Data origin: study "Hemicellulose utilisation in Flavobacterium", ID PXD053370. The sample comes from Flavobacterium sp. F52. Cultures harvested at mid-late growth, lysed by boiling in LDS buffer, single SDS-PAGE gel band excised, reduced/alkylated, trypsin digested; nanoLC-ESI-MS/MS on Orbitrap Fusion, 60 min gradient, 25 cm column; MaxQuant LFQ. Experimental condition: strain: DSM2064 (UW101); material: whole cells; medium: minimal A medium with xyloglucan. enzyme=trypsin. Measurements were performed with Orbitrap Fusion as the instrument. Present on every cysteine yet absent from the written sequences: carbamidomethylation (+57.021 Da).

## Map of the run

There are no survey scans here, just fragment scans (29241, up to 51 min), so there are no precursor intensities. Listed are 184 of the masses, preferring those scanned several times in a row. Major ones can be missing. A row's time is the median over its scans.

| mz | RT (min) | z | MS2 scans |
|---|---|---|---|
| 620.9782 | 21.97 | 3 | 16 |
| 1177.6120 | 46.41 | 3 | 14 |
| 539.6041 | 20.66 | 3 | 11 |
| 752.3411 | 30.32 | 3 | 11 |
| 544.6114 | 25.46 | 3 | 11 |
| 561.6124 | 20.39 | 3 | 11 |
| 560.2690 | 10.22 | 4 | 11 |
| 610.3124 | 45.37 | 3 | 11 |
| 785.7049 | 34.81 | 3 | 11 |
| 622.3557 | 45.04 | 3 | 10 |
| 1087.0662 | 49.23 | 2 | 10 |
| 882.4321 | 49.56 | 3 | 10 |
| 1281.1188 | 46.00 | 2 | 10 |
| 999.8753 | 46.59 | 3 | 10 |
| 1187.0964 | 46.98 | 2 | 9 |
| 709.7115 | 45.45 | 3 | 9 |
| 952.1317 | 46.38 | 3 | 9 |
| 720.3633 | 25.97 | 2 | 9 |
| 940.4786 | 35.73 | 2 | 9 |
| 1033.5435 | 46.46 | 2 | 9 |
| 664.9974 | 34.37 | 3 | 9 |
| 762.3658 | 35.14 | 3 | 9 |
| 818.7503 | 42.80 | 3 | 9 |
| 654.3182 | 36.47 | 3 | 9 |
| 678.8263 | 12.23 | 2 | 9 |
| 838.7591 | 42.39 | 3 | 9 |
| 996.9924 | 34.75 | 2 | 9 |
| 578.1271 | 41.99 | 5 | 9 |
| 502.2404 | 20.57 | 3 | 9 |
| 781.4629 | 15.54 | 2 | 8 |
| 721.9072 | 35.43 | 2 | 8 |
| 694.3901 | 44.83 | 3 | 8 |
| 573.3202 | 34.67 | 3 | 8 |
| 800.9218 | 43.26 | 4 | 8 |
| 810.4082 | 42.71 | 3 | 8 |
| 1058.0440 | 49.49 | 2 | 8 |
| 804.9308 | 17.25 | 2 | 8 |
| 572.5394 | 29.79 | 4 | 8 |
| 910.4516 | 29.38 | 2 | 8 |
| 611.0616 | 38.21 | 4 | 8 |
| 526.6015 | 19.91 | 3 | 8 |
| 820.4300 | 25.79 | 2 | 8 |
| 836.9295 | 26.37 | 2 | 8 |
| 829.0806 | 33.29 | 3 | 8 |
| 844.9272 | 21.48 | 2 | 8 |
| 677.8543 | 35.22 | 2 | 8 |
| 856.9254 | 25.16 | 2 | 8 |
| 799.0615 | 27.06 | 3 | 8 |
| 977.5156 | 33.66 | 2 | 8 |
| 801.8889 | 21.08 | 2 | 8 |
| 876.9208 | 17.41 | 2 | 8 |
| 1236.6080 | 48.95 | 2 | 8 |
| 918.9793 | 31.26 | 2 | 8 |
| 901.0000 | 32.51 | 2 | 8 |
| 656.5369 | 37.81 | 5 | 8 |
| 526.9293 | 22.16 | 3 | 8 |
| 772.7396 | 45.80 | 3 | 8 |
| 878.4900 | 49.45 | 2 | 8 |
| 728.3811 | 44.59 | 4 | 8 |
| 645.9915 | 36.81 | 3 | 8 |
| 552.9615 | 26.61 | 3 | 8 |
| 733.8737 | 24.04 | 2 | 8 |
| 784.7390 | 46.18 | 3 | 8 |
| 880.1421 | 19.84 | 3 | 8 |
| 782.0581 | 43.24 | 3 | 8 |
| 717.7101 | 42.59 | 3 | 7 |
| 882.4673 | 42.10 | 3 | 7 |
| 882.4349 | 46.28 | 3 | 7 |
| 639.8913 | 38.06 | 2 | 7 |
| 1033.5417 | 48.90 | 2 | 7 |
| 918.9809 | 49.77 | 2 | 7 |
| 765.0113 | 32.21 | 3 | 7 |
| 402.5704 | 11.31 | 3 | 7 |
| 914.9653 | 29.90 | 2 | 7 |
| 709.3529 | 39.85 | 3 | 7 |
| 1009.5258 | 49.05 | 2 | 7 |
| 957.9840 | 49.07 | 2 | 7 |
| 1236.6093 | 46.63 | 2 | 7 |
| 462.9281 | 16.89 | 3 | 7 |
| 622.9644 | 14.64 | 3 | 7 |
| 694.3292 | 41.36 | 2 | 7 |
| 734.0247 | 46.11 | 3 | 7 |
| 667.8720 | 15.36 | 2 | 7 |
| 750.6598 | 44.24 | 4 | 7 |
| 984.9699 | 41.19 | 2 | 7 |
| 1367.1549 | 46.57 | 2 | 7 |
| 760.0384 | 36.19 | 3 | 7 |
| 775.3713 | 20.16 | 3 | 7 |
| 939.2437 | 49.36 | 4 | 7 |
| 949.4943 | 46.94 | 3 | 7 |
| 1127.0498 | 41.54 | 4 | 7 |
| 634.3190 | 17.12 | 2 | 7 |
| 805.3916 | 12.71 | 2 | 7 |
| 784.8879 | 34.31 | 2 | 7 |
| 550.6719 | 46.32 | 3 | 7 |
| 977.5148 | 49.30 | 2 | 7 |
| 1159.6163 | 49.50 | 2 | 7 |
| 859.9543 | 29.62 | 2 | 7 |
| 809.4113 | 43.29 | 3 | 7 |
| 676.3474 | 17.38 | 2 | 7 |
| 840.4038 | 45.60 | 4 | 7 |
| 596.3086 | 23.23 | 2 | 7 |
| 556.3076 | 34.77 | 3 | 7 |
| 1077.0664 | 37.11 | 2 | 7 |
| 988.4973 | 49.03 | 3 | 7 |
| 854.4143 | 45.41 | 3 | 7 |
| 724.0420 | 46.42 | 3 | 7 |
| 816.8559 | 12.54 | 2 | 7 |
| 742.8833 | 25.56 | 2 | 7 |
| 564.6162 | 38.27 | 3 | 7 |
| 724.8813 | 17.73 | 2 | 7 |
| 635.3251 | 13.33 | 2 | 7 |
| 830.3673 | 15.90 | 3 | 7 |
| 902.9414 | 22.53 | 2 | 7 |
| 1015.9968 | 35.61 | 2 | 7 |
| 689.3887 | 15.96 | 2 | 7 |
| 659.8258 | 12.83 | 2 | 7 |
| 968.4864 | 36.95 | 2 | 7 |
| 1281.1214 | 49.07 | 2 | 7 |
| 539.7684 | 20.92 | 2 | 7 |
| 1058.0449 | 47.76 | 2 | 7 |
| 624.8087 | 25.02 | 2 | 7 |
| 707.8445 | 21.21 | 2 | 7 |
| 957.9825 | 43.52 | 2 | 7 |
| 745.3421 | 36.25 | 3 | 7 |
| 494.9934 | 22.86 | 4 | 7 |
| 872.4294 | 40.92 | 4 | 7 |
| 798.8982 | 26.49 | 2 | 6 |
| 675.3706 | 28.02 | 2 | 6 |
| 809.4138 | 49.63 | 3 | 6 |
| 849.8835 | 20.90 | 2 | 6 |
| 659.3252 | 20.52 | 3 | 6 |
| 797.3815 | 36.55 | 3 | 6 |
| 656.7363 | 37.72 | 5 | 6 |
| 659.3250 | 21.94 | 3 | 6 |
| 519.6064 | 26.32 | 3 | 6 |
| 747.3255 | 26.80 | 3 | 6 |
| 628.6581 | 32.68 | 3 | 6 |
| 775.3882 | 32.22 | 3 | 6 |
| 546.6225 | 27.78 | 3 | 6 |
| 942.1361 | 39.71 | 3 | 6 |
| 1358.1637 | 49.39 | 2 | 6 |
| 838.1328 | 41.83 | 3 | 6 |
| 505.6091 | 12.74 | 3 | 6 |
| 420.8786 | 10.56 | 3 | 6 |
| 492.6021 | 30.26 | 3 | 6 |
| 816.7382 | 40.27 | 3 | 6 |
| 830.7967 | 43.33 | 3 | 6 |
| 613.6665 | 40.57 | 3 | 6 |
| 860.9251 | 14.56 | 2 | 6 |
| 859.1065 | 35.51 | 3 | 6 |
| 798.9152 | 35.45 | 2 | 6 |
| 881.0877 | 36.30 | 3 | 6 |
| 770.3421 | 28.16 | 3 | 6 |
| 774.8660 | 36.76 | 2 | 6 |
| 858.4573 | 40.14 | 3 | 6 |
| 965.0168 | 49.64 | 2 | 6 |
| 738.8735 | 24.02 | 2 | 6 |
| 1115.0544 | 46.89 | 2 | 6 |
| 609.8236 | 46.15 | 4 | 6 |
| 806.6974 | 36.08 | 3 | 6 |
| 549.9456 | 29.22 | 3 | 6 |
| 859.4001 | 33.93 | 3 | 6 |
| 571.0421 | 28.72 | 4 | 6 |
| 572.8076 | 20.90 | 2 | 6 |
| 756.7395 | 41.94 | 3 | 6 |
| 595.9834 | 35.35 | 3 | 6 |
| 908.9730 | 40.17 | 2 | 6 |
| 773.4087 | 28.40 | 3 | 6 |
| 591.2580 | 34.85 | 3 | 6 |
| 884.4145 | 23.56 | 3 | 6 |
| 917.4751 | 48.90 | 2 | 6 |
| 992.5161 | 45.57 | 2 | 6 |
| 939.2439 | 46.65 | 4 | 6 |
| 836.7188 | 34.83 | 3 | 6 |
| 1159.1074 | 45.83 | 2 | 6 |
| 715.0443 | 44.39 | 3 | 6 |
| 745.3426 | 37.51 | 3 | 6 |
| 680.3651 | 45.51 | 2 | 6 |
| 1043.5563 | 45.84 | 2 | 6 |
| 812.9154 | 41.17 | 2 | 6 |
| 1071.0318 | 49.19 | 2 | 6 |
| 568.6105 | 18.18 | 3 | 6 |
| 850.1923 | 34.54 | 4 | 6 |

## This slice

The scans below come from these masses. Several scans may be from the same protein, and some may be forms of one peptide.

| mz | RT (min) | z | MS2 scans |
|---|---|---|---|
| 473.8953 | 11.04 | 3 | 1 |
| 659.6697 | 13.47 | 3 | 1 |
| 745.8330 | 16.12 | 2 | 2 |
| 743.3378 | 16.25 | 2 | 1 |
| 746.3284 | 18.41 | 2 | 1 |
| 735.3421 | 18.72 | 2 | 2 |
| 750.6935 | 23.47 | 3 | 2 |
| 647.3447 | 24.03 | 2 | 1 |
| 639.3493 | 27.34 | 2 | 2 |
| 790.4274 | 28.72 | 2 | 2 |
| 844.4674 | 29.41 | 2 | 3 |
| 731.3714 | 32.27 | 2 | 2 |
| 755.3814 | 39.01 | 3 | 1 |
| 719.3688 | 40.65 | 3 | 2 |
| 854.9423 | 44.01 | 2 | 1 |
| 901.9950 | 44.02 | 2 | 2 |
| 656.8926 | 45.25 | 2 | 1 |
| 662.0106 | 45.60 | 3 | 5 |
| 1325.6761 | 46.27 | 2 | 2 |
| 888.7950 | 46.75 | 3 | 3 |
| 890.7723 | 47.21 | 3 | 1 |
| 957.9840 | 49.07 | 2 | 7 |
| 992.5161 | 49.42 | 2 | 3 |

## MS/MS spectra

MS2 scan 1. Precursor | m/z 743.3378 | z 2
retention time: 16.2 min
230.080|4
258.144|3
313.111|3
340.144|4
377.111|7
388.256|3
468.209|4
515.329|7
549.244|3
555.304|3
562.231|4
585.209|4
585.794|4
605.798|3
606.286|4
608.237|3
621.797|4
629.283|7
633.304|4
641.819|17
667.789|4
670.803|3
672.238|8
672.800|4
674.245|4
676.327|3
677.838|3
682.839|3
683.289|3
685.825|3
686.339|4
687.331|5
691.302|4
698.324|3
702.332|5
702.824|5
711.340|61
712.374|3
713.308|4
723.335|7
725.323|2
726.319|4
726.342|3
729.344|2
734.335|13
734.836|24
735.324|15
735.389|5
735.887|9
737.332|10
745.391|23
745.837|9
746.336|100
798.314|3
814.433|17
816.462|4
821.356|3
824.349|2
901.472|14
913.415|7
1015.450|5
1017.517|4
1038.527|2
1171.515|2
Identified fragments: 230.08 [b2] | 313.11 [b3-CH4SO] | 377.11 [b3] | 515.33 [y4] | 585.21 [b5] | 608.24 [b6-CH4SO] | 672.24 [b6] | 685.83 [y12²⁺] | 711.34 [parent-CH4SO²⁺] | 734.34 [parent-H2O²⁺] | 734.84 [parent-NH3²⁺] | 814.43 [y7] | 901.47 [y8] | 1038.53 [y9]
Shortlist:
1. DNM(ox)AHSPSDLVQR, almost certain
From: Protein translocase subunit SecA (secA, A0A444W406, Flavobacterium anhuiense)

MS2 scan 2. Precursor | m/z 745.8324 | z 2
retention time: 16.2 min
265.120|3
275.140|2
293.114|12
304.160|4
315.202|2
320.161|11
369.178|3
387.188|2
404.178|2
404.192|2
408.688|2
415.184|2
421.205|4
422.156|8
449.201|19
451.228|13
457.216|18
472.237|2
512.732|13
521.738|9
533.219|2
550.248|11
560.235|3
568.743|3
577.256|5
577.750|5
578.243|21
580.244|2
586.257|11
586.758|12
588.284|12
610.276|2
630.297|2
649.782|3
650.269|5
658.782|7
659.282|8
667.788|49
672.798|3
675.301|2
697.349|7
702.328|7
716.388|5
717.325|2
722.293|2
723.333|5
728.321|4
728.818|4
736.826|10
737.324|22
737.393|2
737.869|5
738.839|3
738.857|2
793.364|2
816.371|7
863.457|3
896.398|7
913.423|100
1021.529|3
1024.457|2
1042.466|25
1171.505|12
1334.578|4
Identified fragments: 265.12 [internal YE-CO] | 293.11 [internal YE] | 304.16 [y2] | 320.16 [b3] | 408.69 [y6²⁺] | 421.21 [a4] | 422.16 [internal YEE] | 449.20 [b4] | 451.23 [y3] | 457.22 [y7²⁺] | 512.73 [y8-H2O²⁺] | 521.74 [y8²⁺] | 550.25 [a5] | 560.24 [b5-H2O] | 577.26 [y9-H2O²⁺] | 577.75 [y9-NH3²⁺] | 578.24 [b5] | 586.26 [y9²⁺] | 586.76 [y9²⁺ 13C] | 588.28 [y4] | 650.27 [b11-NH3²⁺] | 658.78 [b11²⁺] | 659.28 [y10-NH3²⁺] | 667.79 [y10²⁺] | 675.30 [b6] | 702.33 [y5] | 717.33 [y11²⁺] | 736.83 [parent-H2O²⁺] | 737.32 [parent-NH3²⁺] | 816.37 [y6] | 896.40 [y7-NH3] | 913.42 [y7] | 1024.46 [y8-H2O] | 1042.47 [y8] | 1171.51 [y9] | 1334.58 [y10]
Shortlist:
1. GVYEEPNNHFER, almost certain
From: Protein translocase subunit SecA (secA, A0A444W406, Flavobacterium anhuiense)

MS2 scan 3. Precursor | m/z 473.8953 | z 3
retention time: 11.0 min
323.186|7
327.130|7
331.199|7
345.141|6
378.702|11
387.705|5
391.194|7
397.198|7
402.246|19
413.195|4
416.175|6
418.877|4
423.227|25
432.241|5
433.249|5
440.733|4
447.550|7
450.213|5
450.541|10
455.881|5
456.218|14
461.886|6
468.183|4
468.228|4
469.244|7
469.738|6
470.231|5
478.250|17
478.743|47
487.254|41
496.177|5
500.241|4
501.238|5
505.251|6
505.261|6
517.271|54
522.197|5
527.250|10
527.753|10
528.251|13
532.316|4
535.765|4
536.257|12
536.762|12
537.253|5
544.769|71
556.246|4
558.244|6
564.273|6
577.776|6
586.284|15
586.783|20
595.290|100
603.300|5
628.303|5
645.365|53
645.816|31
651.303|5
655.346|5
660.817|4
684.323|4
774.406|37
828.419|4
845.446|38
Identified fragments: 323.19 [y5²⁺] | 327.13 [internal TDQ-H2O] | 345.14 [internal TDQ] | 378.70 [y6-H2O²⁺] | 387.71 [y6²⁺] | 397.20 [y10³⁺] | 402.25 [y3] | 416.18 [internal TDQA] | 423.23 [y7²⁺] | 478.25 [y8-H2O²⁺] | 478.74 [y8-NH3²⁺] | 487.25 [y8²⁺] | 500.24 [y4-NH3] | 517.27 [y4] | 535.77 [y9-H2O²⁺] | 536.26 [y9-NH3²⁺] | 536.76 [y9-NH3²⁺ 13C] | 544.77 [y9²⁺] | 586.28 [y10-H2O²⁺] | 586.78 [y10-NH3²⁺] | 595.29 [y10²⁺] | 645.37 [y5] | 645.82 [y11²⁺] | 774.41 [y6] | 828.42 [y7-NH3] | 845.45 [y7]
Shortlist:
1. ETTDQAEKDNIR, almost certain

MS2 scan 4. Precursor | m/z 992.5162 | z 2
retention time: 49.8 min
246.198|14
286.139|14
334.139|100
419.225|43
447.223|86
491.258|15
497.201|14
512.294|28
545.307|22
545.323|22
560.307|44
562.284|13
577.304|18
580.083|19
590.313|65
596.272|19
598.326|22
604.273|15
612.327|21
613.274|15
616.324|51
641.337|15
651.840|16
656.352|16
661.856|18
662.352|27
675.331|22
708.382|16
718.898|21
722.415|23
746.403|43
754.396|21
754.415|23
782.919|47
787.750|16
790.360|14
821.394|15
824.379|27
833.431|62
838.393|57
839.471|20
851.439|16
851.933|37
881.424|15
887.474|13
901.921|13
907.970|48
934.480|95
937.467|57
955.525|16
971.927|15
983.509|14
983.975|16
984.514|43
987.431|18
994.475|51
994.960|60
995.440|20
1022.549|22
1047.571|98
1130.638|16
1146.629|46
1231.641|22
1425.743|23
Identified fragments: 334.14 [b3] | 419.23 [a4] | 447.22 [b4] | 560.31 [b5] | 590.31 [y6] | 675.33 [b6] | 746.40 [y8] | 833.43 [y9] | 838.39 [b7] | 934.48 [y10] | 937.47 [b8] | 983.51 [parent-H2O²⁺] | 1047.57 [y11] | 1146.63 [y12]
Shortlist:
1. AFDLIDYVITSGVGGESIK, almost certain
Likely interfering peptide: AVLNFNDSGLSILEISHR/2 at m/z 993.02, with 512.29 [y4] | 545.31 [b5] | 641.34 [y5] | 754.42 [y6]

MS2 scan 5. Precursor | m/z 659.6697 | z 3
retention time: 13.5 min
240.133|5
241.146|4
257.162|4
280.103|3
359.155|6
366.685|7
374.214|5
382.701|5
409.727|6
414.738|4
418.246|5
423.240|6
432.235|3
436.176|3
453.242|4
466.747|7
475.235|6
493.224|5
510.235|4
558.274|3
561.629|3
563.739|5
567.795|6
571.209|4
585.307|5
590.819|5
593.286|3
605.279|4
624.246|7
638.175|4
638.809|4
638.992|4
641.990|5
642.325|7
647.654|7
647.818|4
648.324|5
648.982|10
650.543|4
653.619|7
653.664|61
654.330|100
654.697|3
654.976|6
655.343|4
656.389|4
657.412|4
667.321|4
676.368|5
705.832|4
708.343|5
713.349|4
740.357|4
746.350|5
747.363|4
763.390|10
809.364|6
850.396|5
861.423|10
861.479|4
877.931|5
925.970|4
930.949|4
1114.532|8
Identified fragments: 240.13 [b2-NH3] | 241.15 [b4-NH3²⁺] | 257.16 [b2] | 382.70 [b6²⁺] | 423.24 [b7-H2O²⁺] | 432.24 [b7²⁺] | 466.75 [b8-H2O²⁺] | 653.66 [parent-H2O³⁺] | 667.32 [y12-NH3²⁺] | 713.35 [b12-NH3²⁺] | 740.36 [y13²⁺] | 746.35 [y7-NH3] | 747.36 [b6-NH3] | 763.39 [y7] | 850.40 [b15-H2O²⁺] | 1114.53 [y10]
Shortlist:
1. QKIQEHVSTYNNSSTIK, highly likely

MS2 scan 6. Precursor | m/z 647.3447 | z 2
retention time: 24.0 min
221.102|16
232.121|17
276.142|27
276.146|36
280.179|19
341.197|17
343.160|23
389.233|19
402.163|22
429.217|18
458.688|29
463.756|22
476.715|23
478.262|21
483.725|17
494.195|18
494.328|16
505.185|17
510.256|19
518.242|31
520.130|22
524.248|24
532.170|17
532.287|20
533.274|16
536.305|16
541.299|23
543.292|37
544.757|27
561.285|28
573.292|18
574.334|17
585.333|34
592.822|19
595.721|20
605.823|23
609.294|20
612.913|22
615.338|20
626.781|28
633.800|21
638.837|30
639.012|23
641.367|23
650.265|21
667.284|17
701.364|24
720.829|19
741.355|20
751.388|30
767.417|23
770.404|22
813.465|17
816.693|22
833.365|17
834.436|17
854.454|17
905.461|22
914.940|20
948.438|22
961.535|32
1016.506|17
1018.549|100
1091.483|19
Identified fragments: 276.14 [b2] | 389.23 [y3] | 536.31 [y4] | 543.29 [b5] | 638.84 [parent-NH3²⁺] | 741.36 [b7-NH3] | 751.39 [y6] | 905.46 [b8] | 961.54 [y8] | 1018.55 [b9]
Shortlist:
1. M(ox)KGPISQFIEK, almost certain
From: Deoxyhypusine synthase (NU08_2286, A0A444VYJ5, Flavobacterium anhuiense)

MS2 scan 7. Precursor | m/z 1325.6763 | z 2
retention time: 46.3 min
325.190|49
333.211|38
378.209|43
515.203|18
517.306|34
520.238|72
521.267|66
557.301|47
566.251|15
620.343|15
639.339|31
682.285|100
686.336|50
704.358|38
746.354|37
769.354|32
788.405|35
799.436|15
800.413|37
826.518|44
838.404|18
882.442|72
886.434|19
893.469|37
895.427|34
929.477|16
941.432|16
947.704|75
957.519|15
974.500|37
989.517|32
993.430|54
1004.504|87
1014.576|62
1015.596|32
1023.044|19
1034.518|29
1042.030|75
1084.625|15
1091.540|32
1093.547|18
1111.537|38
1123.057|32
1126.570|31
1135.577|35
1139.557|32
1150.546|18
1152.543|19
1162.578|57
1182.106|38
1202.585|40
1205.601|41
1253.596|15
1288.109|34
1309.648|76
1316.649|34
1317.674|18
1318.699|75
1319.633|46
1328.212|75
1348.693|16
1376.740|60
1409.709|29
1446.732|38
Identified fragments: 333.21 [y3] | 521.27 [y5] | 557.30 [b5] | 620.34 [y6] | 686.34 [b6] | 800.41 [y16-H2O²⁺] | 929.48 [b8-NH3] | 974.50 [y19-NH3²⁺] | 1004.50 [y10] | 1091.54 [y11] | 1202.59 [b10-NH3] | 1316.65 [parent-H2O²⁺] | 1446.73 [b13]
Shortlist:
1. ELNSIELFSWGVALSGPTEVMGVSK, highly likely

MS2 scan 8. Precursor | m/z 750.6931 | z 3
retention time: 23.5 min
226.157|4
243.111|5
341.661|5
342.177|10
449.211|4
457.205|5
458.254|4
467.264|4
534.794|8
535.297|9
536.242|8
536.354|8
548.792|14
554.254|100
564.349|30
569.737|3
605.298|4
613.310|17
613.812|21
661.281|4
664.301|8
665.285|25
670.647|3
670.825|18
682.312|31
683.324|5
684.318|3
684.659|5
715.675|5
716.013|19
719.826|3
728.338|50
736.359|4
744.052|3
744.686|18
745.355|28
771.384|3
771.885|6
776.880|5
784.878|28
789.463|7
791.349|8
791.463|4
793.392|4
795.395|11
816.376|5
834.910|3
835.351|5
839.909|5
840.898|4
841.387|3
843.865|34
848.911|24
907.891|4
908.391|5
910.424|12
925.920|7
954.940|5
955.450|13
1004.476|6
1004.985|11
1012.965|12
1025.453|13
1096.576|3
Identified fragments: 226.16 [b2] | 243.11 [y2] | 341.66 [y6²⁺] | 342.18 [y3] | 449.21 [internal PDVH] | 457.21 [y4] | 458.25 [b9-H2O²⁺] | 467.26 [b9²⁺] | 536.24 [y5-H2O] | 536.35 [a5] | 548.79 [b10²⁺] | 554.25 [y5] | 564.35 [b5] | 613.31 [b11²⁺] | 613.81 [b11²⁺ 13C] | 664.30 [y6-H2O] | 665.29 [y6-NH3] | 670.83 [b12²⁺] | 682.31 [y6] | 719.83 [b13-NH3²⁺] | 728.34 [b13²⁺] | 744.69 [parent-H2O³⁺] | 784.88 [b14²⁺] | 789.46 [b7] | 795.40 [y7] | 835.35 [y15-NH3²⁺] | 839.91 [b15-H2O²⁺] | 843.87 [y15²⁺] | 848.91 [b15²⁺] | 907.89 [y16²⁺] | 908.39 [y16²⁺ 13C] | 910.42 [y8] | 954.94 [b17²⁺] | 1004.48 [b18²⁺] | 1004.99 [b18²⁺ 13C] | 1012.97 [y18²⁺] | 1025.45 [y9] | 1096.58 [b10]
Shortlist:
1. PKPIQPQSGYEDDIQPDVHS, almost certain

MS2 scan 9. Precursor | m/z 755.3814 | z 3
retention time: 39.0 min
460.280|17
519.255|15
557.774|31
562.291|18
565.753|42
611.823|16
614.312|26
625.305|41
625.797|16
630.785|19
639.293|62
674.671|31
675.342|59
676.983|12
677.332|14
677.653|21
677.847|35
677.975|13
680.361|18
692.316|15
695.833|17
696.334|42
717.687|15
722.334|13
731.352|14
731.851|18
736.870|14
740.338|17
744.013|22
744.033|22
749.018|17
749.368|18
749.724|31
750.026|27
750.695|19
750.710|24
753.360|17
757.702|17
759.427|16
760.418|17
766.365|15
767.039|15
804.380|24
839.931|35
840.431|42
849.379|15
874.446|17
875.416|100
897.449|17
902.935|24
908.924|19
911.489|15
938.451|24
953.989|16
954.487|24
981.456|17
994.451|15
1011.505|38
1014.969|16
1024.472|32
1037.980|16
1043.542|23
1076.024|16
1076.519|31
Identified fragments: 460.28 [y4] | 519.26 [y9²⁺] | 557.77 [b9²⁺] | 614.31 [b10²⁺] | 674.67 [y17³⁺] | 695.83 [b11²⁺] | 717.69 [y18³⁺] | 749.37 [parent-H2O³⁺] | 753.36 [b12²⁺] | 759.43 [y7] | 839.93 [y14²⁺] | 840.43 [y14²⁺ 13C] | 874.45 [y8] | 897.45 [y15²⁺] | 902.94 [b15²⁺] | 938.45 [b16²⁺] | 953.99 [y16²⁺] | 954.49 [y16²⁺ 13C] | 1011.51 [y17²⁺] | 1076.02 [y18²⁺] | 1076.52 [y18²⁺ 13C]
Shortlist:
1. IEDIDKREDIYDAIDALEK, almost certain
From: Protein translocase subunit SecA (secA, A0A444W406, Flavobacterium anhuiense)

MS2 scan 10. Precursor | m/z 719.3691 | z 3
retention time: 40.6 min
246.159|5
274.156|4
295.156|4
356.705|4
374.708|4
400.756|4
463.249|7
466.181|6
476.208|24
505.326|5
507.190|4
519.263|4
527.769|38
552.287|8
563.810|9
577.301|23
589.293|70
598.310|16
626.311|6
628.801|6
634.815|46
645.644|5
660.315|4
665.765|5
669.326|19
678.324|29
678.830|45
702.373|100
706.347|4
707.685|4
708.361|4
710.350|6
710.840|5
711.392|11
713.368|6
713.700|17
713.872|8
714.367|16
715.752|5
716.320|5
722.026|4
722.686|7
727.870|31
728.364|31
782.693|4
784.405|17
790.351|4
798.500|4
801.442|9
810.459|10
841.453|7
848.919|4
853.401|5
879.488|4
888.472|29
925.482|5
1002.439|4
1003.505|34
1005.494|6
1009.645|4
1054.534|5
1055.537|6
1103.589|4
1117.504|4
Identified fragments: 246.16 [y2] | 295.16 [y5²⁺] | 463.25 [b8²⁺] | 476.21 [y4] | 519.26 [b9-NH3²⁺] | 527.77 [b9²⁺] | 577.30 [b10²⁺] | 589.29 [y5] | 598.31 [b5] | 626.31 [b11-NH3²⁺] | 634.82 [b11²⁺] | 669.33 [b12-H2O²⁺] | 678.32 [b12²⁺] | 678.83 [b12²⁺ 13C] | 702.37 [y6] | 711.39 [b6] | 713.37 [parent-H2O³⁺] | 713.70 [parent-NH3³⁺] | 714.37 [y13-H2O²⁺] | 727.87 [b13²⁺] | 784.41 [b14²⁺] | 801.44 [y7] | 810.46 [b7] | 888.47 [y8] | 925.48 [b8] | 1003.51 [y9] | 1005.49 [y18-H2O²⁺] | 1054.53 [b9] | 1055.54 [b9 13C]
Shortlist:
1. KHNFAIVDEVDSVLIDDAR, almost certain
From: Protein translocase subunit SecA (secA, A0A444W406, Flavobacterium anhuiense)

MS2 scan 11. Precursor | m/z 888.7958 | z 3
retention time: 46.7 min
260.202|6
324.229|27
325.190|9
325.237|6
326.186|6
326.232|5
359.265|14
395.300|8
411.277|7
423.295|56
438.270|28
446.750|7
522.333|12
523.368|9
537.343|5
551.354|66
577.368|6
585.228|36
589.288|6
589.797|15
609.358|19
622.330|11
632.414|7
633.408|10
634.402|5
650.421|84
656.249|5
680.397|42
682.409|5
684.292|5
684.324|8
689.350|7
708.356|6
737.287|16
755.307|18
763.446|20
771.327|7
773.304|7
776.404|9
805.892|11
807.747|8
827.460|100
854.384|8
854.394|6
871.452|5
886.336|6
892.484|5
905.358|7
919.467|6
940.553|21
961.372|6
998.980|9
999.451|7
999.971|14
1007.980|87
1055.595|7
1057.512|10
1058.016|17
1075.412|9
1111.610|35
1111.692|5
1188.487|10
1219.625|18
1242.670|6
Identified fragments: 260.20 [y2] | 324.23 [internal LPI] | 325.19 [b3] | 359.27 [y3] | 423.30 [internal PIIV] | 438.27 [b4] | 522.33 [y4] | 551.35 [b5] | 577.37 [internal PIIVPG] | 585.23 [internal PGWED] | 609.36 [y5] | 632.41 [b6-H2O] | 650.42 [b6] | 680.40 [y6] | 827.46 [y7] | 940.55 [y8] | 998.98 [y18-H2O²⁺] | 999.45 [y18-NH3²⁺] | 1007.98 [y18²⁺] | 1057.51 [y19²⁺] | 1058.02 [y19²⁺ 13C] | 1111.61 [y10] | 1242.67 [y11]
Shortlist:
1. NLPIIVPGWEDSTMGNIFASYVIK, almost certain
From: Deoxyhypusine synthase (NU08_2286, A0A444VYJ5, Flavobacterium anhuiense)

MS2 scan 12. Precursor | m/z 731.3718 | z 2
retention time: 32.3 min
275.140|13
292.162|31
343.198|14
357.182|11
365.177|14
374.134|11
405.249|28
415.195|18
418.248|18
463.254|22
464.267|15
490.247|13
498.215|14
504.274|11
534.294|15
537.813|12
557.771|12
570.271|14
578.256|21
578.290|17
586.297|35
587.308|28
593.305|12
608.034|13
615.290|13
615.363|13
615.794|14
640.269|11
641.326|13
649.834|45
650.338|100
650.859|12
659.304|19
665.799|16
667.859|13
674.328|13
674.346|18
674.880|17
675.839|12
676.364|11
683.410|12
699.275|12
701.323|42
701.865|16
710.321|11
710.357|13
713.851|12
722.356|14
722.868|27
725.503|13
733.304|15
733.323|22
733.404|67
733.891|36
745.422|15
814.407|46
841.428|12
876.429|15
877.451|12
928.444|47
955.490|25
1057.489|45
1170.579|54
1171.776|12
Identified fragments: 275.14 [b2-NH3] | 292.16 [b2] | 405.25 [b3] | 534.29 [b4] | 586.30 [y4] | 641.33 [y10-NH3²⁺] | 649.83 [y10²⁺] | 701.32 [y5] | 722.36 [parent-H2O²⁺] | 722.87 [parent-NH3²⁺] | 814.41 [y6] | 876.43 [b7] | 928.44 [y7] | 1057.49 [y8] | 1170.58 [y9]
Shortlist:
1. YKIENIDTYFR, almost certain

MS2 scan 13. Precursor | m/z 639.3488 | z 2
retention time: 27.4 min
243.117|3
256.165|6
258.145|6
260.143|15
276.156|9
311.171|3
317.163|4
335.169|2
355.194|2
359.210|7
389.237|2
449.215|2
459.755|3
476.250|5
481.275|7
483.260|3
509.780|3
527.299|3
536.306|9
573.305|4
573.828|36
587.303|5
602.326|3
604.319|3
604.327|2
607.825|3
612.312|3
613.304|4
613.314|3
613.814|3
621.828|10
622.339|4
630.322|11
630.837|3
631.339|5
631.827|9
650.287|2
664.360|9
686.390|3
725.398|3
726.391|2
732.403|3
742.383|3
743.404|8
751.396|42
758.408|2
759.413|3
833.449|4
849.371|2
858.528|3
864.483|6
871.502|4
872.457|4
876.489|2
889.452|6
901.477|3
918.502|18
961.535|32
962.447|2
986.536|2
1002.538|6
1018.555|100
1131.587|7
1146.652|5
Compared with scan 6, this peptide measures about 15.99 Da lighter. The peaks in common include that scan's y3, y4, y6 and y8. Shifted by that mass: that scan's b2 to 260.14, b5 to 527.30, b8 to 889.45, b9 to 1002.54.
Identified fragments: 243.12 [b2-NH3] | 258.15 [y2-H2O] | 260.14 [b2] | 276.16 [y2] | 317.16 [b3] | 355.19 [internal GPIS] | 389.24 [y3] | 476.25 [internal ISQF] | 481.28 [y8²⁺] | 509.78 [y9²⁺] | 527.30 [b5] | 536.31 [y4] | 573.31 [internal PISQF] | 573.83 [y10²⁺] | 630.84 [parent-NH3²⁺] | 664.36 [y5] | 686.39 [internal PISQFI] | 742.38 [b7] | 751.40 [y6] | 864.48 [y7] | 889.45 [b8] | 961.54 [y8] | 1002.54 [b9] | 1018.56 [y9] | 1131.59 [b10] | 1146.65 [y10]
Shortlist:
1. MKGPISQFIEK, almost certain
From: Deoxyhypusine synthase (NU08_2286, A0A444VYJ5, Flavobacterium anhuiense)

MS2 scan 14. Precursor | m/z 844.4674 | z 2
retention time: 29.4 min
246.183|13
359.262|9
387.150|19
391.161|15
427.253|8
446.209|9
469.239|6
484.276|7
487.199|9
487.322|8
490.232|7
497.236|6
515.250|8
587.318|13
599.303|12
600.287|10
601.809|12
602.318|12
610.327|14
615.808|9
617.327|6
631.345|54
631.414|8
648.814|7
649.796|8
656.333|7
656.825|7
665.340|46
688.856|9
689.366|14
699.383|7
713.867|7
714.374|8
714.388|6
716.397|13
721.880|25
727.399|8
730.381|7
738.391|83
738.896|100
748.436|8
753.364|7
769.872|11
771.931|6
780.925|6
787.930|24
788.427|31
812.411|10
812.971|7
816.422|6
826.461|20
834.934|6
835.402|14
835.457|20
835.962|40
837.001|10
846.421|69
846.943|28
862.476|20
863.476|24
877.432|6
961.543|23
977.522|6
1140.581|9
Identified fragments: 246.18 [y2] | 359.26 [y3] | 387.15 [internal VDGD] | 427.25 [b4] | 484.28 [b5] | 487.32 [y4] | 599.30 [b6] | 631.35 [y11²⁺] | 656.33 [b12-H2O²⁺] | 656.83 [b12-NH3²⁺] | 665.34 [b12²⁺] | 688.86 [y12²⁺] | 721.88 [b13²⁺] | 727.40 [b7] | 738.39 [y13²⁺] | 738.90 [y13²⁺ 13C] | 748.44 [y6] | 787.93 [y14²⁺] | 788.43 [y14²⁺ 13C] | 826.46 [b8] | 835.46 [parent-H2O²⁺] | 835.96 [parent-NH3²⁺] | 862.48 [y7] | 961.54 [y8]
Shortlist:
1. LVVDGDKVNNFQIVK, almost certain

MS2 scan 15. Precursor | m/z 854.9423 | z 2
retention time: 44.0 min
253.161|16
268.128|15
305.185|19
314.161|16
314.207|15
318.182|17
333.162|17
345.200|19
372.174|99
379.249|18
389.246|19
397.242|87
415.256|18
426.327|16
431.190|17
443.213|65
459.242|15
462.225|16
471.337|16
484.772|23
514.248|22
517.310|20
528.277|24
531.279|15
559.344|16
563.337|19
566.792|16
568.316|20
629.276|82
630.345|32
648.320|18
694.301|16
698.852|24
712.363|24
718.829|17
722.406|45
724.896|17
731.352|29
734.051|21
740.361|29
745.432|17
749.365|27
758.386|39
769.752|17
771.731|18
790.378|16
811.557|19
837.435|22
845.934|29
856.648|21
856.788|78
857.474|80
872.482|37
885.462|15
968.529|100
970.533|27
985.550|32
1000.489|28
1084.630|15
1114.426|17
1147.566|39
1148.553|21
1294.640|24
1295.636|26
Identified fragments: 314.21 [b3] | 389.25 [y3] | 397.24 [b4-H2O] | 415.26 [b4] | 559.34 [y5] | 722.41 [y6] | 740.36 [y12-NH3²⁺] | 845.93 [parent-H2O²⁺] | 885.46 [y7] | 1000.49 [y8] | 1147.57 [y9] | 1294.64 [y10] | 1295.64 [y10 13C]
Shortlist:
1. IVTTFFDYYGLLEK, almost certain

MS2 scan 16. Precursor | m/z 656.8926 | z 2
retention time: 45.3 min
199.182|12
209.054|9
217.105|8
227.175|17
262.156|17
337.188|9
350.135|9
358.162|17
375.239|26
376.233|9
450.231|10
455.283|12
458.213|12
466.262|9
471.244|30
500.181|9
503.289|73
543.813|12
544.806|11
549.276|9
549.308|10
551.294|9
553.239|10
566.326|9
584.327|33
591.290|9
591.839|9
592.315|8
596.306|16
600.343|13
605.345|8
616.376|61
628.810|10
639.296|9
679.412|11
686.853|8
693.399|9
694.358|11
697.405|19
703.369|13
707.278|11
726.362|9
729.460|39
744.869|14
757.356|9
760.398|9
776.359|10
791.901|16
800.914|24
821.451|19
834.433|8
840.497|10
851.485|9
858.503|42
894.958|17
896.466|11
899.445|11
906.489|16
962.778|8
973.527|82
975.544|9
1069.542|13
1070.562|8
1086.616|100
Identified fragments: 358.16 [b3] | 455.28 [internal VEIL] | 471.24 [b4] | 503.29 [y4] | 584.33 [b5] | 616.38 [y5] | 697.41 [b6] | 729.46 [y6]
Shortlist:
1. EVEILILNKNK, almost certain
From: Alanine racemase (UN65_03340, A0AAI8CG20, Flavobacterium columnare)

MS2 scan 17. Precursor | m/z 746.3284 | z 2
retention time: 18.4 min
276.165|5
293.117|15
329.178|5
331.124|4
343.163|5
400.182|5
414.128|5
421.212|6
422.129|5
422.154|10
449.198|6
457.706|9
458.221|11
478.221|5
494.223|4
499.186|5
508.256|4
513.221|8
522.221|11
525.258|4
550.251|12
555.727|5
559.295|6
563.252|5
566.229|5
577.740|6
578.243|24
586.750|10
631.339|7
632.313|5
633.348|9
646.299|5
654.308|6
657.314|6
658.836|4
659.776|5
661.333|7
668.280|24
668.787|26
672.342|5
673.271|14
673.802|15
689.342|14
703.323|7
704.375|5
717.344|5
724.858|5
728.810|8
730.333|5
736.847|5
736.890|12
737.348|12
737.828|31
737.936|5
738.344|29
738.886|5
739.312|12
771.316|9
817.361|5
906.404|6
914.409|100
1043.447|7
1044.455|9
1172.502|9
Relative to scan 2, this peptide measures about 0.99 Da heavier. The peaks in common include that scan's b4 and b5. Moved by the same mass, divided by the ion's charge: scan 2's y5 to 703.32, y6 to 817.36, y7 to 914.41, y7²⁺ to 457.71, y8 to 1043.45.
Identified fragments: 400.18 [y6-H2O²⁺] | 422.15 [internal YEE] | 449.20 [b4] | 457.71 [y7²⁺] | 513.22 [y8-H2O²⁺] | 522.22 [y8²⁺] | 550.25 [a5] | 577.74 [y9-H2O²⁺] | 578.24 [b5] | 586.75 [y9²⁺] | 659.78 [y10-NH3²⁺] | 668.28 [y10²⁺] | 668.79 [y10²⁺ 13C] | 703.32 [y5] | 771.32 [b7-H2O] | 817.36 [y6] | 914.41 [y7] | 1043.45 [y8] | 1044.46 [y8 13C] | 1172.50 [y9]
Shortlist:
1. GVYEEPNN(deam)HFER, more likely than not
2. GVYEEPN(deam)NHFER, less likely
Same sequence; the site is what is uncertain.
From: Protein translocase subunit SecA (secA, A0A444W406, Flavobacterium anhuiense)

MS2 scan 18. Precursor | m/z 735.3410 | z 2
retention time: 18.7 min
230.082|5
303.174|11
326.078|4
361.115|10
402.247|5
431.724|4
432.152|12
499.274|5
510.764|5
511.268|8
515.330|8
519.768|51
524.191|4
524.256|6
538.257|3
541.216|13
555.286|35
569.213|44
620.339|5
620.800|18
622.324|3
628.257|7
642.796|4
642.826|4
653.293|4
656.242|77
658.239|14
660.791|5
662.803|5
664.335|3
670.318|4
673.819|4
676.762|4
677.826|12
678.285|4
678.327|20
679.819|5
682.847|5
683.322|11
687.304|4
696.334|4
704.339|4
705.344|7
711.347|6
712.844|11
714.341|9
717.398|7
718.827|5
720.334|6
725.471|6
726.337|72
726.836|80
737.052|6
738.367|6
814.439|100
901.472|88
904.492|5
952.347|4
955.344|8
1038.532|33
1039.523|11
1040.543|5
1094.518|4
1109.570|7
Against scan 1, this peptide measures about 15.99 Da lighter. Recurring here: scan 1's y4, y7, y8 and y9. Shifted by that mass, divided by the ion's charge: that scan's b3 to 361.12, b5 to 569.21, b6 to 656.24, y12²⁺ to 677.83.
Identified fragments: 303.17 [y2] | 361.12 [b3] | 402.25 [y3] | 432.15 [b4] | 510.76 [y9-H2O²⁺] | 515.33 [y4] | 519.77 [y9²⁺] | 541.22 [a5] | 555.29 [y10²⁺] | 569.21 [b5] | 620.80 [y11²⁺] | 656.24 [b6] | 677.83 [y12²⁺] | 717.40 [y6] | 726.34 [parent-H2O²⁺] | 726.84 [parent-NH3²⁺] | 814.44 [y7] | 901.47 [y8] | 955.34 [b9] | 1038.53 [y9] | 1109.57 [y10]
Shortlist:
1. DNMAHSPSDLVQR, almost certain
From: Protein translocase subunit SecA (secA, A0A444W406, Flavobacterium anhuiense)

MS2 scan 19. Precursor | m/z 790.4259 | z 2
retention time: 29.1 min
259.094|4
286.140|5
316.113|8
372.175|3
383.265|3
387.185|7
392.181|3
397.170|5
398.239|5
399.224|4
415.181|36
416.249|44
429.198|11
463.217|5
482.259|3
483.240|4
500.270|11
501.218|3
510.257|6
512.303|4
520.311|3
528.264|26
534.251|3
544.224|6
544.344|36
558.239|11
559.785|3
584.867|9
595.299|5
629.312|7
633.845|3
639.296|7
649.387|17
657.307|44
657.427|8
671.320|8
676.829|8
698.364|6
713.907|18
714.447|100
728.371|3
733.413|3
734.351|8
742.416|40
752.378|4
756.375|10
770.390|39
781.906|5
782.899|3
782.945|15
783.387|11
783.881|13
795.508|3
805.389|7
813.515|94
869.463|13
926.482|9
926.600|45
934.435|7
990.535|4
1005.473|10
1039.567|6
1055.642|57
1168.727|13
Identified fragments: 520.31 [y4] | 633.85 [y10²⁺] | 698.36 [y11²⁺] | 781.91 [parent-NH3²⁺] | 990.54 [y8]
Shortlist:
1. AIEYLNEARPYIK, highly likely

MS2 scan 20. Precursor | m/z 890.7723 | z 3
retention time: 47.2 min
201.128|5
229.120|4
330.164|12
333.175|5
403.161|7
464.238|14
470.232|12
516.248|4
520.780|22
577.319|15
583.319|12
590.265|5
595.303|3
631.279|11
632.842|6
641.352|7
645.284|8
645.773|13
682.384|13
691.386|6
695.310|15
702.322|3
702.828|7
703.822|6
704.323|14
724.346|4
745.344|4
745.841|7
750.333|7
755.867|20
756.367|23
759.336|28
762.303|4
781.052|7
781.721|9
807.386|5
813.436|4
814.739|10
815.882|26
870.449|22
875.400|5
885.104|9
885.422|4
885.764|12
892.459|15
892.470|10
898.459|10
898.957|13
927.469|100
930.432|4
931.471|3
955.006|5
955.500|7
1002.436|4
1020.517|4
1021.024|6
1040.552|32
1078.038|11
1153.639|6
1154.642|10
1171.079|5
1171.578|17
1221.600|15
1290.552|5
Identified fragments: 229.12 [b2] | 330.16 [b3] | 333.18 [y3] | 403.16 [internal TWD] | 464.24 [y9²⁺] | 470.23 [y4] | 516.25 [b4] | 520.78 [y10²⁺] | 577.32 [y11²⁺] | 583.32 [y5] | 631.28 [b5] | 632.84 [y12-NH3²⁺] | 641.35 [y12²⁺] | 645.77 [b10²⁺] | 682.38 [y6] | 695.31 [b11²⁺] | 750.33 [b12-H2O²⁺] | 759.34 [b12²⁺] | 762.30 [b6] | 781.05 [y20³⁺] | 813.44 [y7] | 814.74 [y21³⁺] | 815.88 [b13²⁺] | 870.45 [y8] | 875.40 [b7] | 885.10 [parent-NH3³⁺] | 898.46 [y16²⁺] | 898.96 [y16²⁺ 13C] | 927.47 [y9] | 955.01 [y17²⁺] | 955.50 [y17²⁺ 13C] | 1020.52 [y18²⁺] | 1021.02 [y18²⁺ 13C] | 1040.55 [y10] | 1078.04 [y19²⁺] | 1153.64 [y11] | 1171.08 [y20²⁺] | 1221.60 [y21²⁺] | 1290.55 [b10]
Shortlist:
1. DITWDMIHYDVQLIGGMVLHEGK, almost certain
From: Protein translocase subunit SecA (secA, A0A444W406, Flavobacterium anhuiense)

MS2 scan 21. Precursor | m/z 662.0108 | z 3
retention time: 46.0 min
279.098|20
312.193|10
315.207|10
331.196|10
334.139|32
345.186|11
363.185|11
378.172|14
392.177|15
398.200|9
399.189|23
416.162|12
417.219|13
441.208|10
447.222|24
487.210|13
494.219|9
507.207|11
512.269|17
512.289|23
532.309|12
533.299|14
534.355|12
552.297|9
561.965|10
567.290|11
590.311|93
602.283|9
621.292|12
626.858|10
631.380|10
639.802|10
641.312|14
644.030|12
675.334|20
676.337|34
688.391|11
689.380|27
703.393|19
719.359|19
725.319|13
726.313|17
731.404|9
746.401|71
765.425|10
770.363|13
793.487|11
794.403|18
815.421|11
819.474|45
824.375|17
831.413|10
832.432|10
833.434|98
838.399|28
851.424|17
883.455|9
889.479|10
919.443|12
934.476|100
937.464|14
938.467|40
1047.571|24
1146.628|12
Same neutral mass as scan 4, in a different charge state, but 4 min earlier. Recurring here: scan 4's b7, b8, y6, y8, y9, y10, y11 and y12.
Identified fragments: 279.10 [internal DY] | 334.14 [b3] | 392.18 [internal IDY] | 417.22 [y9²⁺] | 447.22 [b4] | 590.31 [y6] | 675.33 [b6] | 689.38 [y7] | 746.40 [y8] | 815.42 [y9-H2O] | 833.43 [y9] | 838.40 [b7] | 883.46 [y17²⁺] | 919.44 [b8-H2O] | 934.48 [y10] | 937.46 [b8] | 1047.57 [y11] | 1146.63 [y12]
Shortlist:
1. AFDLIDYVITSGVGGESIK, almost certain

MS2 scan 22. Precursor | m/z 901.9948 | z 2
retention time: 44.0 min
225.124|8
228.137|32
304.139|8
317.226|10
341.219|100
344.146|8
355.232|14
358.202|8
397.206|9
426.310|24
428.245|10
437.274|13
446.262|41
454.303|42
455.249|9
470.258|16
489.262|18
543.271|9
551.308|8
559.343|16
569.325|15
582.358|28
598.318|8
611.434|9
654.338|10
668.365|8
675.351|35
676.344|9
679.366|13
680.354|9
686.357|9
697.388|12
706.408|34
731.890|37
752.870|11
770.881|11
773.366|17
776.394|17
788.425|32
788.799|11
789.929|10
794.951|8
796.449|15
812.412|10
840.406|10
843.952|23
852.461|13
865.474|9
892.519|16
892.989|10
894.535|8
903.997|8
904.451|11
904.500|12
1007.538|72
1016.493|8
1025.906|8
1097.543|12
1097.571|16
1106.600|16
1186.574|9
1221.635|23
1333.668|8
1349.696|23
Identified fragments: 228.14 [b2] | 341.22 [b3] | 355.23 [internal QIL] | 426.31 [a4] | 428.25 [y4-H2O] | 437.27 [b4-NH3] | 446.26 [y4] | 454.30 [b4] | 470.26 [internal ILQD] | 559.34 [y5] | 582.36 [b5] | 675.35 [y12²⁺] | 679.37 [b6-H2O] | 680.35 [b6-NH3] | 697.39 [b6] | 706.41 [y6] | 731.89 [y13²⁺] | 788.43 [y14²⁺] | 796.45 [b7] | 843.95 [y15-NH3²⁺] | 852.46 [y15²⁺] | 892.52 [y8] | 892.99 [parent-H2O²⁺] | 1007.54 [y9] | 1097.57 [b10] | 1106.60 [y10] | 1221.64 [y11] | 1349.70 [y12]
Shortlist:
1. VQILQDVDSVFIEGLK, almost certain

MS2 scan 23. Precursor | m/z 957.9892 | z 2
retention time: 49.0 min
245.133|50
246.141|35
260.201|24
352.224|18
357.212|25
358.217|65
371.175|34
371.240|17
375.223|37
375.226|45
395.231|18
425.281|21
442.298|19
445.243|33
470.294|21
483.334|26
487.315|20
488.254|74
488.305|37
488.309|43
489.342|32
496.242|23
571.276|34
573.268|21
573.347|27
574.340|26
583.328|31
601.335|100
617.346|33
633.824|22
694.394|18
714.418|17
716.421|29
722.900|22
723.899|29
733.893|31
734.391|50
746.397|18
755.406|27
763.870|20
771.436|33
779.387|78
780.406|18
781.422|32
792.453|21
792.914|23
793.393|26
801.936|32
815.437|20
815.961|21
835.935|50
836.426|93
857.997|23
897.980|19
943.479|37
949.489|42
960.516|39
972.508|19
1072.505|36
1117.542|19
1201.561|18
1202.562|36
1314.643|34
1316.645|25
Identified fragments: 245.13 [b2] | 260.20 [y2] | 357.21 [y3-H2O] | 358.22 [b3] | 375.22 [y3] | 445.24 [b4] | 470.29 [y4-H2O] | 488.31 [y4] | 583.33 [b6-H2O] | 601.34 [b6] | 617.35 [y5] | 714.42 [b7] | 779.39 [y13²⁺] | 780.41 [y6] | 835.94 [y14²⁺] | 943.48 [y7] | 949.49 [parent-NH3²⁺] | 972.51 [b9] | 1072.51 [y8] | 1117.54 [b10-H2O] | 1201.56 [y9] | 1314.64 [y10]
Shortlist:
1. MLLSGVLEEYYEIDLK, almost certain
From: Deoxyhypusine synthase (NU08_2286, A0A444VYJ5, Flavobacterium anhuiense)

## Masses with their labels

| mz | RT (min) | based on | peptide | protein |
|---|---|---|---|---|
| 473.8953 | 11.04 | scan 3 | ETTDQAEKDNIR | - |
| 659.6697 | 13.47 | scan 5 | QKIQEHVSTYNNSSTIK | - |
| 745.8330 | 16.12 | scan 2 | GVYEEPNNHFER | secA |
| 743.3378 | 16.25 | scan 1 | DNM(ox)AHSPSDLVQR | secA |
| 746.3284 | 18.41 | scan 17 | GVYEEPNN(deam)HFER (site uncertain) | secA |
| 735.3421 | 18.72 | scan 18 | DNMAHSPSDLVQR | secA |
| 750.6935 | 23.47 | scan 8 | PKPIQPQSGYEDDIQPDVHS | - |
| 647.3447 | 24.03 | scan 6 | M(ox)KGPISQFIEK | Deoxyhypusine synthase (A0A444VYJ5) |
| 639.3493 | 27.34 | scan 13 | MKGPISQFIEK | Deoxyhypusine synthase (A0A444VYJ5) |
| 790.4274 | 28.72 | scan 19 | AIEYLNEARPYIK | - |
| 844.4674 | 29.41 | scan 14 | LVVDGDKVNNFQIVK | - |
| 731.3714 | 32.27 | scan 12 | YKIENIDTYFR | - |
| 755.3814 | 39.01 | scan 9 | IEDIDKREDIYDAIDALEK | secA |
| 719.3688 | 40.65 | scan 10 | KHNFAIVDEVDSVLIDDAR | secA |
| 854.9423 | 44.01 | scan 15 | IVTTFFDYYGLLEK | - |
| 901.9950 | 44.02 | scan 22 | VQILQDVDSVFIEGLK | - |
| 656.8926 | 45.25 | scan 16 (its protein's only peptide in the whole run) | EVEILILNKNK | Alanine racemase (A0AAI8CG20) (rests on one peptide) |
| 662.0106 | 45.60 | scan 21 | AFDLIDYVITSGVGGESIK | - |
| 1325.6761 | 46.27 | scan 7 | ELNSIELFSWGVALSGPTEVMGVSK | - |
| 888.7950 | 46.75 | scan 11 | NLPIIVPGWEDSTMGNIFASYVIK | Deoxyhypusine synthase (A0A444VYJ5) |
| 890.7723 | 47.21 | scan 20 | DITWDMIHYDVQLIGGMVLHEGK | secA |
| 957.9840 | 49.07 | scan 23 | MLLSGVLEEYYEIDLK | Deoxyhypusine synthase (A0A444VYJ5) |
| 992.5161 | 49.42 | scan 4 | AFDLIDYVITSGVGGESIK | - |

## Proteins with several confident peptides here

- Scans 1, 2, 9, 10, 17, 18 and 20: 5 peptides of Protein translocase subunit SecA (secA, A0A444W406, Flavobacterium anhuiense). These scans cover residues 77-95, 166-188, 280-311 and 907-918 of its 1114 residues.
- Scans 6, 11, 13 and 23: 3 peptides of Deoxyhypusine synthase (NU08_2286, A0A444VYJ5, Flavobacterium anhuiense). These scans cover residues 1-11, 153-168 and 179-202 of its 322 residues.